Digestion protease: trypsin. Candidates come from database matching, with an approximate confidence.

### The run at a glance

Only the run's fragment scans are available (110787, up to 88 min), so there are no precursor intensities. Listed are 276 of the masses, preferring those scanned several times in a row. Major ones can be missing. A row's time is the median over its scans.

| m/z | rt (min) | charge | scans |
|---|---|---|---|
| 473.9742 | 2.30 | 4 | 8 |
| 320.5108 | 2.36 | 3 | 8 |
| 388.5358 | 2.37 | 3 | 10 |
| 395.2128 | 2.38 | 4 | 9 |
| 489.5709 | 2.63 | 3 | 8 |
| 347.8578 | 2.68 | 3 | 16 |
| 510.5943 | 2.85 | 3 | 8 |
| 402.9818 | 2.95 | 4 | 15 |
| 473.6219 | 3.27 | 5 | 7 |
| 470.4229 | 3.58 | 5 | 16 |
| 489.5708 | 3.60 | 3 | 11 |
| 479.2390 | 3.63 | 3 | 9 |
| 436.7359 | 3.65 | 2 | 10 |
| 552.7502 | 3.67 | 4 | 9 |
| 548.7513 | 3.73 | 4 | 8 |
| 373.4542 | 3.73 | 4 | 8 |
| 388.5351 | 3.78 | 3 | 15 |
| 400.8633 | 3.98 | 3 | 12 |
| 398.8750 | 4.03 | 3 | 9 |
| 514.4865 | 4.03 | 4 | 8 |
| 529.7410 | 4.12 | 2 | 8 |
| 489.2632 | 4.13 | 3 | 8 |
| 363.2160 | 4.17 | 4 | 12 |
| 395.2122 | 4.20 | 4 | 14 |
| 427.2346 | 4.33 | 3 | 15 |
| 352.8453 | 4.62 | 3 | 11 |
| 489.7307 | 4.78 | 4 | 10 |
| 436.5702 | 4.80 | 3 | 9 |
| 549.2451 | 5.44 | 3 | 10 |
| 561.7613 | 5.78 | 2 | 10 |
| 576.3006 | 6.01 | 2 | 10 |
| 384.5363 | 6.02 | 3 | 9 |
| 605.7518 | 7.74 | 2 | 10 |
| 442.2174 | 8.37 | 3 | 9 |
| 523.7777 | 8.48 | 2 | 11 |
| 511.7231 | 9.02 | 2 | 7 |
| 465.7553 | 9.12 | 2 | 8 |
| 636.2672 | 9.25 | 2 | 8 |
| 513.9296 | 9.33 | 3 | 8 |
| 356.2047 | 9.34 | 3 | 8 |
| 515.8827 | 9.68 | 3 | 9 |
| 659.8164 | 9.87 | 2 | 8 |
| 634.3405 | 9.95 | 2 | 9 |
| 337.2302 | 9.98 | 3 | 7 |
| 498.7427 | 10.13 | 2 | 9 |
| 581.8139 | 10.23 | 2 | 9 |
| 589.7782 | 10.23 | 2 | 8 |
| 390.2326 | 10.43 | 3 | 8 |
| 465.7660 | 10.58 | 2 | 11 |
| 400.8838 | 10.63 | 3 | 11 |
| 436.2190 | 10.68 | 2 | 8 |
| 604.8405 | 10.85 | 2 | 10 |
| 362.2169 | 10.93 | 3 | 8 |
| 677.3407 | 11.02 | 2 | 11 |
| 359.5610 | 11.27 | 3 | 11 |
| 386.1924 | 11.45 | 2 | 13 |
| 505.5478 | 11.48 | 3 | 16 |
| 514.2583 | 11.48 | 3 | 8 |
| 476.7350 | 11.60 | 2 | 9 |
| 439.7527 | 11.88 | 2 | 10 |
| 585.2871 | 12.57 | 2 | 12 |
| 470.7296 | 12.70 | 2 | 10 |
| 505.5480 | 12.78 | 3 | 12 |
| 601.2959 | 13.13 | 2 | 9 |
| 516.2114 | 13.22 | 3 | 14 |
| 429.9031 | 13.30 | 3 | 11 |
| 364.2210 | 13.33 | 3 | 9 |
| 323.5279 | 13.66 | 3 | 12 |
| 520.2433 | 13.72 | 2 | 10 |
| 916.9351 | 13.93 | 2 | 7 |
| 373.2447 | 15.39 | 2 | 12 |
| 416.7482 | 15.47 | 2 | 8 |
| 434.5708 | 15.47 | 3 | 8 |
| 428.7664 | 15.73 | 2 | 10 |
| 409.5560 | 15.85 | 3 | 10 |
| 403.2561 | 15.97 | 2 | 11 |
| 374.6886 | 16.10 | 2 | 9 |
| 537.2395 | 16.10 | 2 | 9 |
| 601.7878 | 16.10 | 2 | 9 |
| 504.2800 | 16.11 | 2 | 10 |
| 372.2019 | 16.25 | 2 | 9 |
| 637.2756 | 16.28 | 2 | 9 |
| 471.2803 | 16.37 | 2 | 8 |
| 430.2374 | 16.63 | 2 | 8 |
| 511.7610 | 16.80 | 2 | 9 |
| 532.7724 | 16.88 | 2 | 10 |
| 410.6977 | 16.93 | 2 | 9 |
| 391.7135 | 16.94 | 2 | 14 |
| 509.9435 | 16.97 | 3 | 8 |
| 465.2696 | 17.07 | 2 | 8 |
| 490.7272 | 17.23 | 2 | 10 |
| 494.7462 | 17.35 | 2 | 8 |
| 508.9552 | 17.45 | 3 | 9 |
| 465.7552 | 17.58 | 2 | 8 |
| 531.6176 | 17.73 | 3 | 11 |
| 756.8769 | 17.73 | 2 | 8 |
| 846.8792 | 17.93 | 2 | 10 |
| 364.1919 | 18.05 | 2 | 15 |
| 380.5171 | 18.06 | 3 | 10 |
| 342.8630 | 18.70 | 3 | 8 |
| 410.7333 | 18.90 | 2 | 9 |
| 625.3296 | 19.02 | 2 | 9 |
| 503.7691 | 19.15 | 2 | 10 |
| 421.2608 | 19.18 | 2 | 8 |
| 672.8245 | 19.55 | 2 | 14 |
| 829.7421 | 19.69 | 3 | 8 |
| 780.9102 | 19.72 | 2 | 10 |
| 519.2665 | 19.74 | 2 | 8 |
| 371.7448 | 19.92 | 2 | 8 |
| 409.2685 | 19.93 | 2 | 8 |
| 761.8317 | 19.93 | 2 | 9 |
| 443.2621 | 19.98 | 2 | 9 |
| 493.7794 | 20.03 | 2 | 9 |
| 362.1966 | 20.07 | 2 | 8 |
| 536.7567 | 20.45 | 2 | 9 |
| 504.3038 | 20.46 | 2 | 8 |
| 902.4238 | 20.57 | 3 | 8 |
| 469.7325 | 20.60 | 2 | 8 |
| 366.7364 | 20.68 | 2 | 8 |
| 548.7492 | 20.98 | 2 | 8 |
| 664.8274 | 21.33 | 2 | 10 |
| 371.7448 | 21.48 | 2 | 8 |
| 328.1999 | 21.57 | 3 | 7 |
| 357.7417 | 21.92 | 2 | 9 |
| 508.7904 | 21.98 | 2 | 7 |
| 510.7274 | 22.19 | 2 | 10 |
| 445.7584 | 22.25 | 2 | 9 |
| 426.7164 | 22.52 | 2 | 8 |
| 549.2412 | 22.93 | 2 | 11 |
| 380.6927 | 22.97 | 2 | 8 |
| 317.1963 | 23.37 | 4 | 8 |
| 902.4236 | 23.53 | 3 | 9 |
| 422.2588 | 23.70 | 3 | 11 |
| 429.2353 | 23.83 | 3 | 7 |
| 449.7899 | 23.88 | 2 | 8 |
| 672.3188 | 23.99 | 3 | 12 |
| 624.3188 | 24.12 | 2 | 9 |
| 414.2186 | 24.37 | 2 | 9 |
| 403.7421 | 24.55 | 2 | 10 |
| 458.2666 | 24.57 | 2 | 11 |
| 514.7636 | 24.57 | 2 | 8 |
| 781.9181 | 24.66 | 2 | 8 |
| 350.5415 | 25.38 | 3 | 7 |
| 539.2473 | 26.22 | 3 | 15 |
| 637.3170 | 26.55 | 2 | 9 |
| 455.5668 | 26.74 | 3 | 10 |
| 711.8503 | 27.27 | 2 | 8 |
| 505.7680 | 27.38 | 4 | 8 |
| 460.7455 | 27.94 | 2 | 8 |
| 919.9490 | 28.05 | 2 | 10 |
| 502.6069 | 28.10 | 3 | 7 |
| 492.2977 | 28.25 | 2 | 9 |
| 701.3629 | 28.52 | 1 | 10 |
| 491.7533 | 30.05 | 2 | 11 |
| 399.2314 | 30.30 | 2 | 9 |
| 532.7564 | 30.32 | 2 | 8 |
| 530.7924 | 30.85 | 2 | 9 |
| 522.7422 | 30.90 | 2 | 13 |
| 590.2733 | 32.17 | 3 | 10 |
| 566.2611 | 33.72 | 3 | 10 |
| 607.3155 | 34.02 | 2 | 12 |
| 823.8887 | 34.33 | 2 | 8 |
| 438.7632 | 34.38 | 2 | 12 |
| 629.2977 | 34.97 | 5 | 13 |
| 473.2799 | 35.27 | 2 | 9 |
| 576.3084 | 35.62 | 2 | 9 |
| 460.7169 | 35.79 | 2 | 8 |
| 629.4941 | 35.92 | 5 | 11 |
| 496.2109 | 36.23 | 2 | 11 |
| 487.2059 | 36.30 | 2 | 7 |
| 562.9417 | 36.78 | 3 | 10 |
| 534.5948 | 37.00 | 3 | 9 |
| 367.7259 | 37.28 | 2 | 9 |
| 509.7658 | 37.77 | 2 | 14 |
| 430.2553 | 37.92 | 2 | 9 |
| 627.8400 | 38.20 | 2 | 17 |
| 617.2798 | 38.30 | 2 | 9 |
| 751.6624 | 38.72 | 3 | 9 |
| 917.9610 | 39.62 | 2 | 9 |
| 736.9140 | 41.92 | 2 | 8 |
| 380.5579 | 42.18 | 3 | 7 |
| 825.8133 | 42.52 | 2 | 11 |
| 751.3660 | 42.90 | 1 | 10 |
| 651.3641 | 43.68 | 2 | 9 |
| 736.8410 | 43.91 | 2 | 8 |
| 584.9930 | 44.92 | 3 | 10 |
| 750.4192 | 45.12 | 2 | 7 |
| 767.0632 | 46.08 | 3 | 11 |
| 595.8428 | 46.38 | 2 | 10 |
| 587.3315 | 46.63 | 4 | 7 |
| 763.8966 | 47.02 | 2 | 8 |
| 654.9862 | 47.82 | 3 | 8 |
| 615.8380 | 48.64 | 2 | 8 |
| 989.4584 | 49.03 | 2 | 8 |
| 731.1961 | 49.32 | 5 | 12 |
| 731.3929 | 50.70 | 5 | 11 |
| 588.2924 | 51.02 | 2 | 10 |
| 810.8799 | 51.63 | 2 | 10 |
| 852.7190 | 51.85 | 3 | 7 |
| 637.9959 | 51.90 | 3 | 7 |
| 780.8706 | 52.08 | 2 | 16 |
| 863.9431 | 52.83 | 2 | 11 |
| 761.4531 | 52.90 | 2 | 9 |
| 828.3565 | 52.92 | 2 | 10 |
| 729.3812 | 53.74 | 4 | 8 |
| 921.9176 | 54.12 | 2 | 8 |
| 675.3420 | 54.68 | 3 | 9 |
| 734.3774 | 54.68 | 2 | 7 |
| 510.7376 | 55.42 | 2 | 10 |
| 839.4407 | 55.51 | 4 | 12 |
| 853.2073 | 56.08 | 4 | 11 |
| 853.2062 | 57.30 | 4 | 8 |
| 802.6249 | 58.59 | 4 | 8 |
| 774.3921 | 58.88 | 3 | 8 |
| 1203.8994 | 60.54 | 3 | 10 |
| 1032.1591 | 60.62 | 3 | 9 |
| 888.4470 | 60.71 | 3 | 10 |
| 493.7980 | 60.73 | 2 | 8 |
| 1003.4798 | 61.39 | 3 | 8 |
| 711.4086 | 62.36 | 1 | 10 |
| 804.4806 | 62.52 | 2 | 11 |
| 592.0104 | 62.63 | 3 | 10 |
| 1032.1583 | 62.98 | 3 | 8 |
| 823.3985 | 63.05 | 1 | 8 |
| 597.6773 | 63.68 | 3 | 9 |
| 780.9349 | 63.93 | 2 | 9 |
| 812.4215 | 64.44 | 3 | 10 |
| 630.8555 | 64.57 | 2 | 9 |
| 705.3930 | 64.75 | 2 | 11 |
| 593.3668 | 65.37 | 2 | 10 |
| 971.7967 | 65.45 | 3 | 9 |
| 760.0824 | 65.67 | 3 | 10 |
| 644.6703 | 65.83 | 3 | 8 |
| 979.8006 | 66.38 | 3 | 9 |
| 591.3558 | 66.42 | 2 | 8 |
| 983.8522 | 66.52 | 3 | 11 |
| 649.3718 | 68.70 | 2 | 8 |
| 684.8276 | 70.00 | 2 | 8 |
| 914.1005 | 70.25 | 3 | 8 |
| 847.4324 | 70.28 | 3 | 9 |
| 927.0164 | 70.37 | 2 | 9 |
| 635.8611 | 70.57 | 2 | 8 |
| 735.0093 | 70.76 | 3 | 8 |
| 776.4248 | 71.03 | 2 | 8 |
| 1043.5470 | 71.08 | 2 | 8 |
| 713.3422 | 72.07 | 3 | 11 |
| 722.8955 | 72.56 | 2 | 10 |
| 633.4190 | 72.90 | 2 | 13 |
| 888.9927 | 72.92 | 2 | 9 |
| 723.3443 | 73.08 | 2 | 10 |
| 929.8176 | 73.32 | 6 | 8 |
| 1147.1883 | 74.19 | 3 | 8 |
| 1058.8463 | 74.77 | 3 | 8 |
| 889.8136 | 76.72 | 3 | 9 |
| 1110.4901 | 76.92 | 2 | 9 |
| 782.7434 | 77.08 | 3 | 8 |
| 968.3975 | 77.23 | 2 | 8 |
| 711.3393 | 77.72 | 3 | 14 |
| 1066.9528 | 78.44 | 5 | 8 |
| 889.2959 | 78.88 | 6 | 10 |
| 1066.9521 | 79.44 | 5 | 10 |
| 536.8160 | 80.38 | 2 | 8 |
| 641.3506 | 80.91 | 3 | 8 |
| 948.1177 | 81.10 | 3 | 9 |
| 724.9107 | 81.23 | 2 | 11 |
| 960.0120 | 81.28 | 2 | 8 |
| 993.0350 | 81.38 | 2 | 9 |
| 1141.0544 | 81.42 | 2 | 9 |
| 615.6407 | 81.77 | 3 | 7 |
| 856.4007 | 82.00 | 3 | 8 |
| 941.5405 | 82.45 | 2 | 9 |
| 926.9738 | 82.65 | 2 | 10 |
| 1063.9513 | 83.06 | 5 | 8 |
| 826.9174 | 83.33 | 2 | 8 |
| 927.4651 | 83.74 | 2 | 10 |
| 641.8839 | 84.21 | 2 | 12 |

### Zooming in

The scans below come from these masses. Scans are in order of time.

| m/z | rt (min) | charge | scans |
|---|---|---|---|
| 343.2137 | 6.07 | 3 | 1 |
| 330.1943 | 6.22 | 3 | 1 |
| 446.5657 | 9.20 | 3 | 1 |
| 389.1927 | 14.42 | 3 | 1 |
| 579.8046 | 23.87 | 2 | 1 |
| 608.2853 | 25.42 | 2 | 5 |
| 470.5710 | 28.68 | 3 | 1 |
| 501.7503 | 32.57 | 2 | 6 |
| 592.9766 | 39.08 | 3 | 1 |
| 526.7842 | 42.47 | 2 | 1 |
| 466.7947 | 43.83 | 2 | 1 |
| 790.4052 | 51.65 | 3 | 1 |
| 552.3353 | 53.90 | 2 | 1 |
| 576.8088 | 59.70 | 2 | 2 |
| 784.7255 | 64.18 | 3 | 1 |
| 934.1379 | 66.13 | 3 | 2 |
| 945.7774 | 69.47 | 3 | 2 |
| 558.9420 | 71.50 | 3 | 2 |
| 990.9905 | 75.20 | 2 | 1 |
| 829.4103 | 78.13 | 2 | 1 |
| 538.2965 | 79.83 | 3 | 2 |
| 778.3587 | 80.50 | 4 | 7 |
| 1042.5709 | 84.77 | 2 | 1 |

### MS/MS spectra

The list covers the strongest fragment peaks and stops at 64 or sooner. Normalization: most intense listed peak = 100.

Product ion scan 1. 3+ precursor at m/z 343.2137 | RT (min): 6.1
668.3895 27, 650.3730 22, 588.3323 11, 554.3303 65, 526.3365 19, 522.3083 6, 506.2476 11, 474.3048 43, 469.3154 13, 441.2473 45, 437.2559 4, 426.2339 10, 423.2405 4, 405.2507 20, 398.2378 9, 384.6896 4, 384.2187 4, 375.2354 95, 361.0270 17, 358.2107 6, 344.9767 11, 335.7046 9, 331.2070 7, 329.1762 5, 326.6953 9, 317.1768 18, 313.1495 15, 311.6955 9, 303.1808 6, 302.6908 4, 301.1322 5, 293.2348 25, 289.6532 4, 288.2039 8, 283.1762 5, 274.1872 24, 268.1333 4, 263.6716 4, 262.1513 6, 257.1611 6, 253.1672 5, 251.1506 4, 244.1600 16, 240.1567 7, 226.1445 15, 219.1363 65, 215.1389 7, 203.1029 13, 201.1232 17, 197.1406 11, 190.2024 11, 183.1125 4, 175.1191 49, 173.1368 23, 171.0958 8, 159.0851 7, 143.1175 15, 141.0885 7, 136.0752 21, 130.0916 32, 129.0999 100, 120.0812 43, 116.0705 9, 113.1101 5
Labelled peaks: 175.1191 (y1 +R), 274.1872 (y2 +V), 375.2354 (y3 +T), 474.3048 (y4 +V), 441.2473 (b5), 554.3303 (b6 +I), 257.1611 (y2-NH3), 358.2107 (y3-NH3), 423.2405 (b5-H2O), 526.3365 (a6), 313.1495 (internal-PTGG), 426.2339 (internal-PTGGI)
Best hit: KPTGGIVTVR, almost certain, 99%

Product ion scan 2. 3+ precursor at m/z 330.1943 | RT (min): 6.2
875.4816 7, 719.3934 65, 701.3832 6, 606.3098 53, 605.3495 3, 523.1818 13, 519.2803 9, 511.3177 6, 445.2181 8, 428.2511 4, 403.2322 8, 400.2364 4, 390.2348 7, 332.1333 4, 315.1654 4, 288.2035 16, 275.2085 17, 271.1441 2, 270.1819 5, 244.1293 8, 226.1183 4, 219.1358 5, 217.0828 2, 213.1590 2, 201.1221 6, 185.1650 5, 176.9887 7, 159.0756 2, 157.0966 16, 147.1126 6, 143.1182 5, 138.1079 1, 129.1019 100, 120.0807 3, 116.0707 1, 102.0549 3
Labelled peaks: 147.1126 (y1 +K), 275.2085 (y2 +K), 138.1079 (y2^2+), 390.2348 (y3 +D), 519.2803 (y4 +E), 606.3098 (y5 +S), 719.3934 (y6 +L), 875.4816 (y8 +GV), 270.1819 (b3 +IGV), 129.1019 (y1-H2O), 701.3832 (y6-H2O), 143.1182 (a2), 157.0966 (internal-GV), 185.1650 (internal-VL-CO), 201.1221 (internal-LS), 213.1590 (internal-VL), 217.0828 (internal-SE), 244.1293 (internal-DK), 102.0549 (immonium E)
Best hit: IGVLSEDKK, almost certain, 99%

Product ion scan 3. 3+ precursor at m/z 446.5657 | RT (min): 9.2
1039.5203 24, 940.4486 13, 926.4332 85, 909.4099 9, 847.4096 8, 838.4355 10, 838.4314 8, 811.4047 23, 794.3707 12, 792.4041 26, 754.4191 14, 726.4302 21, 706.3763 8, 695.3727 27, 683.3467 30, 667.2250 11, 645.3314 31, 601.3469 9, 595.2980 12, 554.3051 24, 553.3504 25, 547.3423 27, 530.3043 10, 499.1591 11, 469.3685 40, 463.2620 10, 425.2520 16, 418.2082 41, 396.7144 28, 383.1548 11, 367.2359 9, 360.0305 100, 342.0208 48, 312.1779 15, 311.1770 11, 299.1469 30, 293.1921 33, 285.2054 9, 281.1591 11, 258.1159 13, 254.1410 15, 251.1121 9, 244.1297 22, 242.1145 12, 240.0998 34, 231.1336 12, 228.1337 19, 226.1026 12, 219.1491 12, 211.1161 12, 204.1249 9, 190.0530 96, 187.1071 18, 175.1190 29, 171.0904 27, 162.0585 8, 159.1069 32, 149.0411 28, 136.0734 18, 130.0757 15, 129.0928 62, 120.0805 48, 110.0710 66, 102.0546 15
Labelled peaks: 175.1190 (y1 +R), 312.1779 (y2 +H), 554.3051 (y4 +EL), 683.3467 (y5 +E), 811.4047 (y6 +Q), 926.4332 (y7 +D), 1039.5203 (y8 +I), 228.1337 (b2 +LN), 909.4099 (y7-NH3), 281.1591 (b3-H2O), 102.0546 (immonium E), 110.0710 (immonium H)
Best hit: LNAIDQEELHR, almost certain, 99%

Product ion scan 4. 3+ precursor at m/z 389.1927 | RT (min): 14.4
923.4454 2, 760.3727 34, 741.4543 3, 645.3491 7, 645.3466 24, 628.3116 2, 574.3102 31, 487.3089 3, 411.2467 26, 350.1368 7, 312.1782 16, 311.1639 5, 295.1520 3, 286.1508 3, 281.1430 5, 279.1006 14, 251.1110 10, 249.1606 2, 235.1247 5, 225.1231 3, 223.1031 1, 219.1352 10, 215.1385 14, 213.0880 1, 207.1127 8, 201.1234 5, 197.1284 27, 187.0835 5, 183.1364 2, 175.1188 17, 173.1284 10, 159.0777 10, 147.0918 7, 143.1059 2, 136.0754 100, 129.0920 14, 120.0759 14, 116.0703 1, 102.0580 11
Labelled peaks: 175.1188 (y1 +R), 312.1782 (y2 +H), 411.2467 (y3 +V), 574.3102 (y4 +Y), 645.3466 (y5 +A), 760.3727 (y6 +D), 923.4454 (y7 +Y), 295.1520 (y2-NH3), 225.1231 (b2-H2O), 215.1385 (a2), 350.1368 (internal-YDA), 136.0754 (immonium Y)
Best hit: ELYDAYVHR, almost certain, 99%

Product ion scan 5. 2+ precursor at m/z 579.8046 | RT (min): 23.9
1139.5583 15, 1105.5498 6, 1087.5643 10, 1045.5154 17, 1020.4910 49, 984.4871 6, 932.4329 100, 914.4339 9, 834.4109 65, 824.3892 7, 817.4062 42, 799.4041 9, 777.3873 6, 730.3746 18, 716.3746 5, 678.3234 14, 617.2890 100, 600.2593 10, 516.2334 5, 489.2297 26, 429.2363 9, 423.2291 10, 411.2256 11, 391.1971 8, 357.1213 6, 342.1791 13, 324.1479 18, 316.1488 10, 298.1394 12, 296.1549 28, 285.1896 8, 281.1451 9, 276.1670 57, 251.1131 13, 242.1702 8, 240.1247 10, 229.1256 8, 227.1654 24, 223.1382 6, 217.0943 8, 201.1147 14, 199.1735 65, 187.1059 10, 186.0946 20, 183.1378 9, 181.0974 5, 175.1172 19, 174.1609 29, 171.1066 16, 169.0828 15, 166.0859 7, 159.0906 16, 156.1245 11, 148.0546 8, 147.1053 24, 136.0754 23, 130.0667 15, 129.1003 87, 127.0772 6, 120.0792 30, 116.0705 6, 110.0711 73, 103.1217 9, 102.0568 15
Labelled peaks: 175.1172 (y1 +R), 276.1670 (y2 +T), 391.1971 (y3 +D), 617.2890 (y5 +PE), 730.3746 (y6 +L), 817.4062 (y7 +S), 932.4329 (y8 +D), 1045.5154 (y9 +L), 429.2363 (b4), 984.4871 (b9), 600.2593 (y5-NH3), 411.2256 (b4-H2O), 298.1394 (internal-LDS-H2O), 316.1488 (internal-LDS)
Best hit: LLDSLPEDTR, almost certain, 99%

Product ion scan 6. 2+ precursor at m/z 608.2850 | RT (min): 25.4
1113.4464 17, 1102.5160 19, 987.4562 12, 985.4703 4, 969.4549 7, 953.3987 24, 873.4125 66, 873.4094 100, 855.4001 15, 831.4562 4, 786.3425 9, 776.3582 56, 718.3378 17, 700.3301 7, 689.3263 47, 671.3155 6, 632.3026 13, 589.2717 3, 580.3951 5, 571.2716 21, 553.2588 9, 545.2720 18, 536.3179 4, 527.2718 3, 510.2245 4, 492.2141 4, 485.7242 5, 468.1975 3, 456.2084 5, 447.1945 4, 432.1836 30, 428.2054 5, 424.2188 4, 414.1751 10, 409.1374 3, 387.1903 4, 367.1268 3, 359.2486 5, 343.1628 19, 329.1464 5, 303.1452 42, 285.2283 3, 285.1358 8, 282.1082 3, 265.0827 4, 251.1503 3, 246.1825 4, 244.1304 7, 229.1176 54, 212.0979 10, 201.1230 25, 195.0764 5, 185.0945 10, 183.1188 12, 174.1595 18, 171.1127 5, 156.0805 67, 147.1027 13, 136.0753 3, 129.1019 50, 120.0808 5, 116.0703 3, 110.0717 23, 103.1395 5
Labelled peaks: 303.1452 (y2 +FH), 432.1836 (y3 +E), 545.2720 (y4 +L), 632.3026 (y5 +S), 689.3263 (y6 +G), 776.3582 (y7 +S), 873.4094 (y8 +P), 987.4562 (y9 +N), 229.1176 (b2 +LD), 343.1628 (b3 +N), 285.1358 (y2-H2O), 414.1751 (y3-H2O), 671.3155 (y6-H2O), 855.4001 (y8-H2O), 428.2054 (y8-H2O^2+), 510.2245 (b5-NH3), 201.1230 (a2), 329.1464 (internal-PSGS), 387.1903 (internal-GSLE), 571.2716 (internal-PSGSLE), 110.0717 (immonium H), 120.0808 (immonium F)
Best hit: LDNPSGSLEFH, almost certain, 99%

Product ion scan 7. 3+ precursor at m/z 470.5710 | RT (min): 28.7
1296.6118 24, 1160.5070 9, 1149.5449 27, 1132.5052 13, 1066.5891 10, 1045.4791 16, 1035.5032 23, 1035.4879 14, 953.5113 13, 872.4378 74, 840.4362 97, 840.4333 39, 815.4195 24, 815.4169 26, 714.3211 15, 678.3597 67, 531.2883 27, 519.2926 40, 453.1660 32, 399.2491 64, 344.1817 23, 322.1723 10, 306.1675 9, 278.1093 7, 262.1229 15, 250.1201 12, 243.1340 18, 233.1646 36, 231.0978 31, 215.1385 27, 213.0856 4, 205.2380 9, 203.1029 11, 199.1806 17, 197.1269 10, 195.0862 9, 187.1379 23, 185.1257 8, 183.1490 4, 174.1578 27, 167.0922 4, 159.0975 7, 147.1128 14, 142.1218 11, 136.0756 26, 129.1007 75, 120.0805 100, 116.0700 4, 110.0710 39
Labelled peaks: 531.2883 (y4), 678.3597 (y5 +F), 815.4169 (y6 +H), 872.4378 (y7 +G), 1035.5032 (y8 +Y), 1149.5449 (y9 +N), 1296.6118 (y10 +F), 233.1646 (a2), 110.0710 (immonium H), 120.0805 (immonium F), 136.0756 (immonium Y)
Best hit: LFNYGHFEVQR, almost certain, 99%

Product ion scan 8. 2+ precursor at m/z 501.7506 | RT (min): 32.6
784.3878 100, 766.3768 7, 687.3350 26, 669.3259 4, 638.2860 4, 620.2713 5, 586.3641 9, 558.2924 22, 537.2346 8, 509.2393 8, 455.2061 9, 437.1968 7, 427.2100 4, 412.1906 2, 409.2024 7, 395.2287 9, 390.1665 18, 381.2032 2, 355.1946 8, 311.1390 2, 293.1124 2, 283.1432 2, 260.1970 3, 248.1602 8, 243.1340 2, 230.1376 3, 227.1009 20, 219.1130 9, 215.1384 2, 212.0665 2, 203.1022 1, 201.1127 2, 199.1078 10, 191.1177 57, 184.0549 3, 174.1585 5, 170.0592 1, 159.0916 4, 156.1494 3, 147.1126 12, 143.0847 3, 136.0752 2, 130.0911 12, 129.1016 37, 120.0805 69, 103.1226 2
Labelled peaks: 147.1126 (y1 +K), 248.1602 (y2 +T), 395.2287 (y3 +F), 558.2924 (y4 +Y), 687.3350 (y5 +E), 784.3878 (y6 +P), 219.1130 (b2 +AF), 129.1016 (y1-H2O), 669.3259 (y5-H2O), 766.3768 (y6-H2O), 191.1177 (a2), 199.1078 (internal-PE-CO), 227.1009 (internal-PE), 283.1432 (internal-YF-CO), 293.1124 (internal-EY), 311.1390 (internal-YF), 390.1665 (internal-PEY), 537.2346 (internal-FPEY), 638.2860 (internal-PEYFT), 120.0805 (immonium F), 136.0752 (immonium Y)
Best hit: AFPEYFTK, almost certain, 99%

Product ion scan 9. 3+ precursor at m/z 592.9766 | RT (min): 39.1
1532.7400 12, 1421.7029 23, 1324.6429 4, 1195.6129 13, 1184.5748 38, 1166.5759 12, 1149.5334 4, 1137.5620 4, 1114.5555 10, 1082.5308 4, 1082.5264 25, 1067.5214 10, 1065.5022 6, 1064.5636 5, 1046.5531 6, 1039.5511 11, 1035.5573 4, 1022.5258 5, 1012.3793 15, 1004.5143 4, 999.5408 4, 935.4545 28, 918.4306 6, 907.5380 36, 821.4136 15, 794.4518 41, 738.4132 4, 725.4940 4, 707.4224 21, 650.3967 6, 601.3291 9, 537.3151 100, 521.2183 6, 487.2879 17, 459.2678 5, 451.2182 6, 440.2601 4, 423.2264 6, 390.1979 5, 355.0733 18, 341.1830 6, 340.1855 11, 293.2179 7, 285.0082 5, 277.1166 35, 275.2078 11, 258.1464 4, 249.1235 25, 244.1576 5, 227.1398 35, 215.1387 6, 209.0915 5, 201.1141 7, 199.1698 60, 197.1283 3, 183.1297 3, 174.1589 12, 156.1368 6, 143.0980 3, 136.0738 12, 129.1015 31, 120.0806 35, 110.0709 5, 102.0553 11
Labelled peaks: 275.2078 (y2 +KK), 487.2879 (y4 +PD), 601.3291 (y5 +N), 821.4136 (y7 +GY), 935.4545 (y8 +N), 1082.5264 (y9 +F), 1195.6129 (y10 +L), 1324.6429 (y11 +E), 1421.7029 (y12 +P), 129.1015 (y1-H2O), 918.4306 (y8-NH3), 1065.5022 (y9-NH3), 1532.7400 (y13-H2O), 340.1855 (internal-IEP), 341.1830 (internal-PDK), 102.0553 (immonium E), 120.0806 (immonium F), 136.0738 (immonium Y)
Best hit: LIEPELFNGYNPDKK, almost certain, 99%

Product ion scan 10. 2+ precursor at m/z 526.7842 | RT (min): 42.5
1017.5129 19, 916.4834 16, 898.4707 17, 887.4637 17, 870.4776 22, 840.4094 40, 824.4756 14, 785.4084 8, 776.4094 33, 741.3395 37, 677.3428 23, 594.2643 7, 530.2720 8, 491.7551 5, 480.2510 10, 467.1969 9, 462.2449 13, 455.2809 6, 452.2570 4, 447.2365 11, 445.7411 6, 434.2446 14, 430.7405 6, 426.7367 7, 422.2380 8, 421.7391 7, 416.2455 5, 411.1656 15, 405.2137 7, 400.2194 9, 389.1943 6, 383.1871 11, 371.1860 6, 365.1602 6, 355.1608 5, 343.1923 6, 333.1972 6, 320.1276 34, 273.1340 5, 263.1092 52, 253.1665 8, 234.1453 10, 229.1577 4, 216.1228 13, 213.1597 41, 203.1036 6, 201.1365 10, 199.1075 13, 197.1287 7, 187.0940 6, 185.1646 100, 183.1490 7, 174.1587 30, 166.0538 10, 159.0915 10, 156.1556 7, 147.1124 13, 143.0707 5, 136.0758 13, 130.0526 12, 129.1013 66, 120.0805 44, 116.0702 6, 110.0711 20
Labelled peaks: 147.1124 (y1 +K), 333.1972 (y2 +W), 447.2365 (y3 +N), 594.2643 (y4 +M[Oxidation]), 741.3395 (y5 +F), 840.4094 (y6 +V), 213.1597 (b2 +VL), 129.1013 (y1-H2O), 530.2720 (y4-CH4SO), 677.3428 (y5-CH4SO), 776.4094 (y6-CH4SO), 185.1646 (a2), 120.0805 (immonium F), 159.0915 (immonium W)
Best hit: VLVFM[Oxidation]NWK, almost certain, 99%

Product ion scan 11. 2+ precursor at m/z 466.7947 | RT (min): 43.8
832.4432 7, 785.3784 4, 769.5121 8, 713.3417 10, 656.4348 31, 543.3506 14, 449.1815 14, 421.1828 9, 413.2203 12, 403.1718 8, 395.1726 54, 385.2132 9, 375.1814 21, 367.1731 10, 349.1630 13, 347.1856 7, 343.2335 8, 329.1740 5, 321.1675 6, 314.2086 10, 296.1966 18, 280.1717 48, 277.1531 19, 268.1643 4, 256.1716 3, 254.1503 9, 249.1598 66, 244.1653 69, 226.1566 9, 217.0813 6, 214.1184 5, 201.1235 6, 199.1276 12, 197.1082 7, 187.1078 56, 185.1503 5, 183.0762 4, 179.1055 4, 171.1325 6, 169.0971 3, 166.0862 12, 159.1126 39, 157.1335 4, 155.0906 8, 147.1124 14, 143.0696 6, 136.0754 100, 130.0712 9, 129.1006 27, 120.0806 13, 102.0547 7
Labelled peaks: 147.1124 (y1 +K), 244.1653 (y2 +P), 343.2335 (y3 +V), 543.3506 (y5 +SI), 656.4348 (y6 +L), 769.5121 (y7 +L), 277.1531 (b2 +YL), 129.1006 (y1-H2O), 226.1566 (y2-H2O), 249.1598 (a2), 296.1966 (internal-LLS-H2O), 314.2086 (internal-LLS), 136.0754 (immonium Y)
Best hit: YLLSIVPK, almost certain, 99%

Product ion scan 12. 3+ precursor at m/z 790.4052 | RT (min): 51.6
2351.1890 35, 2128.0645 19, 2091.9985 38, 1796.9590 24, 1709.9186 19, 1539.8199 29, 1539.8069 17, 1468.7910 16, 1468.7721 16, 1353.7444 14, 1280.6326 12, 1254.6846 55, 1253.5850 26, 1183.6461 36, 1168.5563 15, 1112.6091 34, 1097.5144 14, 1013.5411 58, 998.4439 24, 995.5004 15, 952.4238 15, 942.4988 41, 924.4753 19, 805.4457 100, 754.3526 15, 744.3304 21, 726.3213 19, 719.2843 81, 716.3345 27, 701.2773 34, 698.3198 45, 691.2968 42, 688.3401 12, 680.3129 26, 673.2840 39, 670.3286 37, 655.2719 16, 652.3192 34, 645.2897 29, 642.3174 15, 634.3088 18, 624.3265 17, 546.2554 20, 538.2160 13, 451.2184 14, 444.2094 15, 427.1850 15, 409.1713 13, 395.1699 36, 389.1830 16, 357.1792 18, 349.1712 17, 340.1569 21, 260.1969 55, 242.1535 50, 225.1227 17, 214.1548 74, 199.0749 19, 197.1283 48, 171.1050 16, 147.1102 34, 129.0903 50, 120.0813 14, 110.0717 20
Labelled peaks: 147.1102 (y1 +K), 260.1969 (y2 +I), 805.4457 (y7), 942.4988 (y8 +H), 1013.5411 (y9 +A), 1112.6091 (y10 +V), 1183.6461 (y11 +A), 1254.6846 (y12 +A), 1353.7444 (y13 +V), 1468.7721 (y14 +D), 1539.8199 (y15 +A), 1709.9186 (y17 +GL), 1796.9590 (y18 +S), 2128.0645 (y21 +DSE), 242.1535 (b2 +QI), 357.1792 (b3 +D), 444.2094 (b4 +S), 225.1227 (b2-NH3), 427.1850 (b4-NH3), 998.4439 (b10-H2O), 1097.5144 (b11-H2O), 1168.5563 (b12-H2O), 2091.9985 (b21-H2O), 214.1548 (a2), 546.2554 (internal-PSFVD), 110.0717 (immonium H), 120.0813 (immonium F)
Best hit: QIDSESGLADVAAVAHPSFVDIK, almost certain, 99%

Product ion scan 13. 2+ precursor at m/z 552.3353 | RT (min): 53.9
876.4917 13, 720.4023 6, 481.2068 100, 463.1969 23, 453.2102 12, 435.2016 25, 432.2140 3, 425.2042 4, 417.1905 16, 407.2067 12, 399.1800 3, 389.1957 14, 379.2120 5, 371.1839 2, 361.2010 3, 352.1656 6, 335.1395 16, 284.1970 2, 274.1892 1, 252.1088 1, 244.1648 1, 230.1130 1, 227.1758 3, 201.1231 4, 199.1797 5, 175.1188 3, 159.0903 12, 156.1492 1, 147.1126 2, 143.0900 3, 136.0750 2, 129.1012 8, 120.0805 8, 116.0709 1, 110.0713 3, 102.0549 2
Labelled peaks: 175.1188 (y1 +R), 274.1892 (y2 +V), 720.4023 (y6), 876.4917 (y8 +GV), 227.1758 (b2 +IL), 284.1970 (b3 +G), 199.1797 (a2), 102.0549 (immonium E), 120.0805 (immonium F)
Best hit: ILGVIGFEVR selected as M+1, more likely than not, 80%

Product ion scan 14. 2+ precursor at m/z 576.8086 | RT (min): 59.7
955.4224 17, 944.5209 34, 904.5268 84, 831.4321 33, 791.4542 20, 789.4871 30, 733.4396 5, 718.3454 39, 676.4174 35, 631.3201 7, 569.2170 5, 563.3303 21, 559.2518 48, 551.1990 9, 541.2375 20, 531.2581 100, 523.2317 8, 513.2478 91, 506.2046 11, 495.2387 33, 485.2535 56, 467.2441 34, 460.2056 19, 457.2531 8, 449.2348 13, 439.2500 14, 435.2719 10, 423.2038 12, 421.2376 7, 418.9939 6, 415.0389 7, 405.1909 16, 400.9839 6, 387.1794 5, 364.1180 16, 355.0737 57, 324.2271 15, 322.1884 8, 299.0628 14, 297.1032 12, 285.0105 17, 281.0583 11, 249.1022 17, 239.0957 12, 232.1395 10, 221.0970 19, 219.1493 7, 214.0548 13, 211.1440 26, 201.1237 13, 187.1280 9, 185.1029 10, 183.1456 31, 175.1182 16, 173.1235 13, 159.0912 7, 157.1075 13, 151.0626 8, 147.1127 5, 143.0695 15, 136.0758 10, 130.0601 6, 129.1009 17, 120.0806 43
Labelled peaks: 175.1182 (y1 +R), 322.1884 (y2 +F), 435.2719 (y3 +L), 563.3303 (y4 +Q), 676.4174 (y5 +L), 904.5268 (y7 +DL), 364.1180 (b3 +TM[Oxidation]D), 718.3454 (b6 +LLQ), 831.4321 (b7 +L), 157.1075 (y1-H2O), 221.0970 (a2), 120.0806 (immonium F)
Best hit: TM[Oxidation]DLLQLFR, almost certain, 99%

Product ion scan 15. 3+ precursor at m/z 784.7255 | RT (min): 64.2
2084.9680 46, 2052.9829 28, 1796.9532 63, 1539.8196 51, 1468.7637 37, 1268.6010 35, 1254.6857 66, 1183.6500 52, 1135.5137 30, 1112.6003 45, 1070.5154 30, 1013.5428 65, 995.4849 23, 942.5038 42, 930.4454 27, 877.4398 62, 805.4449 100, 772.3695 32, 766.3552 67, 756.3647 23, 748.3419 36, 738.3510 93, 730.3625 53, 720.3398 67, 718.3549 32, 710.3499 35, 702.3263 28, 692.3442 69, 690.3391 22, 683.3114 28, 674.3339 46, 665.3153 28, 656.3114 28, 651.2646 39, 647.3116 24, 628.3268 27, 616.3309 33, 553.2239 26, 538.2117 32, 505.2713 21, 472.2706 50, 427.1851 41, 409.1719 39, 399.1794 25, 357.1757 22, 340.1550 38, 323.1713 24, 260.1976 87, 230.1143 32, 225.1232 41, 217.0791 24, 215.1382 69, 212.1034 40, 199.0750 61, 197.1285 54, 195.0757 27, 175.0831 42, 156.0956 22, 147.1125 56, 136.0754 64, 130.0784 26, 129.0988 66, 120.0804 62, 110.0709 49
Compared with scan 12, this peptide measures about 17.04 Da lighter. The peaks in common include that scan's y8, y9, y10, y11, y12, y14, y15 and y18.
Labelled peaks: 147.1125 (y1 +K), 260.1976 (y2 +I), 805.4449 (y7), 942.5038 (y8 +H), 1013.5428 (y9 +A), 1112.6003 (y10 +V), 1183.6500 (y11 +A), 1254.6857 (y12 +A), 1468.7637 (y14 +DV), 1539.8196 (y15 +A), 1796.9532 (y18 +SGL), 225.1232 (b2 +[Gln->pyro-Glu]-QI), 340.1550 (b3 +D), 427.1851 (b4 +S), 409.1719 (b4-H2O), 538.2117 (b5-H2O), 197.1285 (a2), 357.1757 (internal-GLAD), 110.0709 (immonium H), 120.0804 (immonium F)
Best hit: [Gln->pyro-Glu]-QIDSESGLADVAAVAHPSFVDIK, almost certain, 99%

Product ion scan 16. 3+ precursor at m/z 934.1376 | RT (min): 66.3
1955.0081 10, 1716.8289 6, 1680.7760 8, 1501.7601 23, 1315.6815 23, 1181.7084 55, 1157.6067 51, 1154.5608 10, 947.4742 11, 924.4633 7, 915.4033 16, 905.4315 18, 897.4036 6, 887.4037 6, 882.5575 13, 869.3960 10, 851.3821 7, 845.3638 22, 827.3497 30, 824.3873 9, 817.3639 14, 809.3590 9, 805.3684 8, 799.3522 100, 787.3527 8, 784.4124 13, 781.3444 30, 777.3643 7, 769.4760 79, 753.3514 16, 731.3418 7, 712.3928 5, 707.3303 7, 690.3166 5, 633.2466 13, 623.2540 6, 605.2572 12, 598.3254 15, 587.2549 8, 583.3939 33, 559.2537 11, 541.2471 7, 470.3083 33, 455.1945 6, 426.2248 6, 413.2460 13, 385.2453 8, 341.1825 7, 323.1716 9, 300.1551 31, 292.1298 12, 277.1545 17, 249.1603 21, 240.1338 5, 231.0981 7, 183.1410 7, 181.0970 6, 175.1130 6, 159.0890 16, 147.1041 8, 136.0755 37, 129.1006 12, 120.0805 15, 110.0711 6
Labelled peaks: no assignments
Best hit: no confident match

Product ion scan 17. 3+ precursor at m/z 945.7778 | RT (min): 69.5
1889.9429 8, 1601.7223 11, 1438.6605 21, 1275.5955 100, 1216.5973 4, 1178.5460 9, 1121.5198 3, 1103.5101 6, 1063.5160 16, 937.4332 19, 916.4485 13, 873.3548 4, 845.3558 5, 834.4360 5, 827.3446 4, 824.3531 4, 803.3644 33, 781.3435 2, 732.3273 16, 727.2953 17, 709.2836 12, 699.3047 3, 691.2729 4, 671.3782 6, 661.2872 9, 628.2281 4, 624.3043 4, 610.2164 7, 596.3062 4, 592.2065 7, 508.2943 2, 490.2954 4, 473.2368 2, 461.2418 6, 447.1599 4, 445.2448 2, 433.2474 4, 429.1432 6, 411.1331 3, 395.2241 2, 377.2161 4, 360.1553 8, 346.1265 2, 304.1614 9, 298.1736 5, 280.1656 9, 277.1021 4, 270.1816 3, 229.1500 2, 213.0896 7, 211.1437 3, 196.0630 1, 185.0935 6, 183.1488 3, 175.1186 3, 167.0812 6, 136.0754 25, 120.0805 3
Labelled peaks: 175.1186 (y1 +R), 304.1614 (y2 +E), 661.2872 (y5 +NQD), 732.3273 (y6 +A), 803.3644 (y7 +A), 916.4485 (y8 +I), 1063.5160 (y9 +F), 1178.5460 (y10 +D), 1275.5955 (y11 +P), 1438.6605 (y12 +Y), 1601.7223 (y13 +Y), 628.2281 (b5), 727.2953 (b6 +V), 824.3531 (b7 +P), 937.4332 (b8 +L), 1121.5198 (b10 +PS), 610.2164 (b5-H2O), 709.2836 (b6-H2O), 1103.5101 (b10-H2O), 1216.5973 (b11-H2O), 699.3047 (a6), 167.0812 (internal-PS-H2O), 183.1488 (internal-PL-CO), 185.0935 (internal-PS), 211.1437 (internal-PL), 280.1656 (internal-LPS-H2O), 298.1736 (internal-LPS), 360.1553 (internal-PDF), 461.2418 (internal-TYVP), 473.2368 (internal-PDFI), 624.3043 (internal-PSIYY), 671.3782 (internal-PLPSIY), 120.0805 (immonium F), 136.0754 (immonium Y)
Best hit: EM[Oxidation]STYVPLPSIYYPDFIAANQDER, almost certain, 99%

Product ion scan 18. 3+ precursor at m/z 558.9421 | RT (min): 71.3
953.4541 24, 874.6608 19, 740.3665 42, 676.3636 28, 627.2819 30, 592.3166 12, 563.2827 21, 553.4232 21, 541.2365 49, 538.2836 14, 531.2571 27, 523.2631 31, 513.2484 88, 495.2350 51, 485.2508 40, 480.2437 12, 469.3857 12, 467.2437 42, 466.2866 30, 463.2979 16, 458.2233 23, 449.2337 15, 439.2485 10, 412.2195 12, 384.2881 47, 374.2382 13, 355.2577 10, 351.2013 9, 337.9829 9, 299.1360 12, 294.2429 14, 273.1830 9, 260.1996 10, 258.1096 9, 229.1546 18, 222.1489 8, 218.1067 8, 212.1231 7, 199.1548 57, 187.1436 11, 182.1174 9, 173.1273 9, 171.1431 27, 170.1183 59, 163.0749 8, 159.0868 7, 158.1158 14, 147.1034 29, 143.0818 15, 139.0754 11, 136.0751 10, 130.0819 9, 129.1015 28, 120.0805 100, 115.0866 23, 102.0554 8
Labelled peaks: 351.2013 (y3 +GFK), 480.2437 (y4 +E), 627.2819 (y5 +M[Oxidation]), 740.3665 (y6 +I), 143.0818 (b2 +AA), 258.1096 (b3 +D), 458.2233 (b5 +SL), 129.1015 (y1-H2O), 563.2827 (y5-CH4SO), 676.3636 (y6-CH4SO), 115.0866 (a2), 102.0554 (immonium E), 120.0805 (immonium F)
Best hit: AADSLTDFLIM[Oxidation]EGFK selected as M+1, highly likely, 95%

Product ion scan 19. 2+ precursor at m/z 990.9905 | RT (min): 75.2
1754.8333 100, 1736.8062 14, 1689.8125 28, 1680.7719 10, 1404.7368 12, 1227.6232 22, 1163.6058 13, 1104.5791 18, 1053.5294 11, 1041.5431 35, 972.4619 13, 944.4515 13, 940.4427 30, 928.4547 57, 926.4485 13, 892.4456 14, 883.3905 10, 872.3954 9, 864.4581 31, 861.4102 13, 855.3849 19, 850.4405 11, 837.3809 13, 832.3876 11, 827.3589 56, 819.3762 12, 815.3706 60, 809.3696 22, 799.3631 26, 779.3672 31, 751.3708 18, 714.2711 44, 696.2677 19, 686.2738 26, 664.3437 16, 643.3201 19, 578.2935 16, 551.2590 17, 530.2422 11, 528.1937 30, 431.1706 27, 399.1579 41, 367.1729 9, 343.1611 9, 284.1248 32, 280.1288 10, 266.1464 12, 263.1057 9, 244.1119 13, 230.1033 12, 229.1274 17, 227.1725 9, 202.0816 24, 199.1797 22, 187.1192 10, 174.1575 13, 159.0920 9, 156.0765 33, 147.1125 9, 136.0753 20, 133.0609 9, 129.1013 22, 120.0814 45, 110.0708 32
Labelled peaks: 156.0765 (y1 +H), 431.1706 (y3 +M[Oxidation]Q), 530.2422 (y4 +V), 643.3201 (y5 +L), 815.3706 (y7 +GD), 928.4547 (y8 +L), 1041.5431 (y9 +I), 1227.6232 (y10 +W), 1754.8333 (y15), 227.1725 (b2 +LI), 940.4427 (b8), 1053.5294 (b9 +I), 367.1729 (y3-CH4SO), 751.3708 (y7-CH4SO), 864.4581 (y8-CH4SO), 1736.8062 (y15-H2O), 199.1797 (a2), 284.1248 (internal-PGE), 528.1937 (internal-PGEDE), 714.2711 (internal-PGEDEW), 110.0708 (immonium H), 159.0920 (immonium W)
Best hit: LIPGEDEWILGDLVM[Oxidation]QH, almost certain, 99%

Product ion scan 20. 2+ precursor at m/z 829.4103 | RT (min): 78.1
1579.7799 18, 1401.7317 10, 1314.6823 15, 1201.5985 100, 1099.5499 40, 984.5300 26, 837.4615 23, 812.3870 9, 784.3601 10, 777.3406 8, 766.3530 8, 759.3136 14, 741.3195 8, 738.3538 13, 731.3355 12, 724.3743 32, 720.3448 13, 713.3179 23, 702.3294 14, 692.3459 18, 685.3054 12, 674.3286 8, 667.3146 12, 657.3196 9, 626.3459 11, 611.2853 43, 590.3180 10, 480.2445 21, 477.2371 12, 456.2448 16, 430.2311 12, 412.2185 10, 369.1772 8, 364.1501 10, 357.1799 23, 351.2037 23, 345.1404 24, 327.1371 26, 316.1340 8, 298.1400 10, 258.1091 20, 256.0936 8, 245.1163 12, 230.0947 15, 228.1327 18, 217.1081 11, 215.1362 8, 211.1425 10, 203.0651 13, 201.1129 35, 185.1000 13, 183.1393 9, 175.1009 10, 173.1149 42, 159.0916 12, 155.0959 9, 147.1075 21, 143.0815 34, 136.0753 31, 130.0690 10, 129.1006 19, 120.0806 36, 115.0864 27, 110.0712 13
Labelled peaks: 351.2037 (y3 +GFK), 480.2445 (y4 +E), 611.2853 (y5 +M), 724.3743 (y6 +I), 837.4615 (y7 +L), 984.5300 (y8 +F), 1099.5499 (y9 +D), 143.0815 (b2 +AA), 258.1091 (b3 +D), 345.1404 (b4 +S), 692.3459 (y12-NH3^2+), 115.0864 (a2), 364.1501 (internal-TDF), 477.2371 (internal-LTDF), 120.0806 (immonium F)
Best hit: AADSLTDFLIMEGFK, almost certain, 99%

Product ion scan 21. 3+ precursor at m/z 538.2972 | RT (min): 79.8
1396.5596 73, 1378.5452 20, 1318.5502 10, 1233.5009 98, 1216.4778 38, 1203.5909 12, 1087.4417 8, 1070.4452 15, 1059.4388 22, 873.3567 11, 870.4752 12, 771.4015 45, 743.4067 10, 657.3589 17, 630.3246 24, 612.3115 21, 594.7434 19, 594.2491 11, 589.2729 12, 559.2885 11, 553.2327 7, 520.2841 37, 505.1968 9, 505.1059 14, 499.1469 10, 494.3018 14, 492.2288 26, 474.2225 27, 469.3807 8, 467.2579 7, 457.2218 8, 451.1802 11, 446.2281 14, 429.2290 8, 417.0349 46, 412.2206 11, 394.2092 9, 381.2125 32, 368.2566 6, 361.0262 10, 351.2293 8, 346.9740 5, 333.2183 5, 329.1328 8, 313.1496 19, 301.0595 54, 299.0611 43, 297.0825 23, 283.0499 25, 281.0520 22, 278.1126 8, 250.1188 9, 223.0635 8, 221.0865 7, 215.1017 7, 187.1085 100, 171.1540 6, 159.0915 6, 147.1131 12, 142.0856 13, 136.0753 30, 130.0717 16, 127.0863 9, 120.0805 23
Labelled peaks: 147.1131 (y1 +K), 381.2125 (y3 +SF), 494.3018 (y4 +I), 657.3589 (y5 +Y), 771.4015 (y6 +N), 870.4752 (y7 +V), 313.1496 (b3 +PNT), 412.2206 (b4 +V), 559.2885 (b5 +F), 630.3246 (b6 +A), 743.4067 (b7 +L), 394.2092 (b4-H2O), 612.3115 (b6-H2O), 120.0805 (immonium F), 136.0753 (immonium Y)
Best hit: PNTVFALVNYISFK, almost certain, 99%

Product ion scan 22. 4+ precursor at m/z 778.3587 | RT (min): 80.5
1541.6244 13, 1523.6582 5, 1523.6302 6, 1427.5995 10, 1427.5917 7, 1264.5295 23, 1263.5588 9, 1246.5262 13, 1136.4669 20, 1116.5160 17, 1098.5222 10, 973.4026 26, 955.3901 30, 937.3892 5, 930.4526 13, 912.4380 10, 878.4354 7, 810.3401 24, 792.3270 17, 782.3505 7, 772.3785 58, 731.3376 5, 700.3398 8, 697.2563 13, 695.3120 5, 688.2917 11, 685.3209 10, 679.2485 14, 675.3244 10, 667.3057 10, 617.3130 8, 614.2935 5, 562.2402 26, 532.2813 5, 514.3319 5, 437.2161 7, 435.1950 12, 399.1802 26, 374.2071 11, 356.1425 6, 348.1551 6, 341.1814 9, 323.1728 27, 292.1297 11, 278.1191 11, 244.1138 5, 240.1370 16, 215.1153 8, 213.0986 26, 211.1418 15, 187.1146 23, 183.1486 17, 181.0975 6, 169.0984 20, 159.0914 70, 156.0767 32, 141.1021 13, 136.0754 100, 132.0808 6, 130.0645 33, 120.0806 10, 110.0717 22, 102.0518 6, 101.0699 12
Labelled peaks: 156.0767 (y1 +H), 213.0986 (y2 +G), 399.1802 (y3 +W), 562.2402 (y4 +Y), 675.3244 (y5 +L), 772.3785 (y6 +P), 437.2161 (y7^2+ +T), 930.4526 (y8 +G), 1116.5160 (y9 +W), 697.2563 (b5), 810.3401 (b6 +L), 973.4026 (b7 +Y), 1136.4669 (b8 +Y), 1264.5295 (b9 +Q), 1427.5917 (b10 +Y), 1541.6244 (b11 +N), 912.4380 (y8-H2O), 1098.5222 (y9-H2O), 679.2485 (b5-H2O), 792.3270 (b6-H2O), 955.3901 (b7-H2O), 1246.5262 (b9-H2O), 1523.6302 (b11-H2O), 782.3505 (a6), 141.1021 (internal-PA-CO), 169.0984 (internal-PA), 183.1486 (internal-PL-CO), 211.1418 (internal-PL), 292.1297 (internal-YQ), 341.1814 (internal-PAAT), 374.2071 (internal-PLY), 101.0699 (immonium Q), 110.0717 (immonium H), 136.0754 (immonium Y), 159.0914 (immonium W)
Best hit: EEDWHLYYQYNPAATIWGTPLYWGH, almost certain, 99%

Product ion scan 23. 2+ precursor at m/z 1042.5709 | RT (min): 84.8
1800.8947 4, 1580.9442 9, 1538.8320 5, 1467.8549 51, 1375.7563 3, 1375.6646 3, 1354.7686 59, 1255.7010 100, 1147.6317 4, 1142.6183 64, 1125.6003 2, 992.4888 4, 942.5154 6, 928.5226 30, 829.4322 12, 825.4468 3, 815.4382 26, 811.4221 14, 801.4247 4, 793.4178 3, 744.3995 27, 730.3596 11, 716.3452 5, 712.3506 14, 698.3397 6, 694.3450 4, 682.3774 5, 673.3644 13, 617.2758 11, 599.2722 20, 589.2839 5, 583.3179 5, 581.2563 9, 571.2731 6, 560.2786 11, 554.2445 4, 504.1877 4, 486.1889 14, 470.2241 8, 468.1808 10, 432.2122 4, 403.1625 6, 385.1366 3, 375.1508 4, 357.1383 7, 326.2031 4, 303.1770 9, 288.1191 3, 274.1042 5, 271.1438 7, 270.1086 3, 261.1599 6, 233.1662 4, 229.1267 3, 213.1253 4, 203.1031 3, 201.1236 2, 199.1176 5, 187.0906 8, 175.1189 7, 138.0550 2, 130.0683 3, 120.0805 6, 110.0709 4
Labelled peaks: 175.1189 (y1 +R), 303.1770 (y2 +Q), 560.2786 (y4 +QE), 673.3644 (y5 +L), 744.3995 (y6 +A), 815.4382 (y7 +A), 928.5226 (y8 +L), 1142.6183 (y10 +VD), 1255.7010 (y11 +L), 1354.7686 (y12 +V), 1467.8549 (y13 +L), 1580.9442 (y14 +I), 274.1042 (b3 +ESG), 617.2758 (b6 +ETI), 730.3596 (b7 +L), 829.4322 (b8 +V), 942.5154 (b9 +L), 1125.6003 (y10-NH3), 385.1366 (b4-H2O), 599.2722 (b6-H2O), 712.3506 (b7-H2O), 811.4221 (b8-H2O), 589.2839 (a6), 270.1086 (internal-GET-H2O), 288.1191 (internal-GET), 375.1508 (internal-SGET)
Best hit: ESGETILVLVDLAALQEQR, highly likely, 90%

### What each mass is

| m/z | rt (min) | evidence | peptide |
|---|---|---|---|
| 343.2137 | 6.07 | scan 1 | KPTGGIVTVR |
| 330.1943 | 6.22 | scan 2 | IGVLSEDKK |
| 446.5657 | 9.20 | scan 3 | LNAIDQEELHR |
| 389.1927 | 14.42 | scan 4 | ELYDAYVHR |
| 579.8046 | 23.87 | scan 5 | LLDSLPEDTR |
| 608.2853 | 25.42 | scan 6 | LDNPSGSLEFH |
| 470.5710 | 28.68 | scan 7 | LFNYGHFEVQR |
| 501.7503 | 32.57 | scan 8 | AFPEYFTK |
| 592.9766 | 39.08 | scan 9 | LIEPELFNGYNPDKK |
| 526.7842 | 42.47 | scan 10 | VLVFM[Oxidation]NWK |
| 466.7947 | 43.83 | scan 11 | YLLSIVPK |
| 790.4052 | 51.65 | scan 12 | QIDSESGLADVAAVAHPSFVDIK |
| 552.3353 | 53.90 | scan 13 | ILGVIGFEVR selected as M+1 (uncertain) |
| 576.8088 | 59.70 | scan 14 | TM[Oxidation]DLLQLFR |
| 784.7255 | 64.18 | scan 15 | [Gln->pyro-Glu]-QIDSESGLADVAAVAHPSFVDIK |
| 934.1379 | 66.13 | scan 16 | unassigned |
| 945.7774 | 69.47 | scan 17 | EM[Oxidation]STYVPLPSIYYPDFIAANQDER |
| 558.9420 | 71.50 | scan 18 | AADSLTDFLIM[Oxidation]EGFK selected as M+1 |
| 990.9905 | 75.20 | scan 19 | LIPGEDEWILGDLVM[Oxidation]QH |
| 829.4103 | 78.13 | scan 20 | AADSLTDFLIMEGFK |
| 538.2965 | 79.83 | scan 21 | PNTVFALVNYISFK |
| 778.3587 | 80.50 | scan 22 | EEDWHLYYQYNPAATIWGTPLYWGH |
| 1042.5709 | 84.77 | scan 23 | ESGETILVLVDLAALQEQR |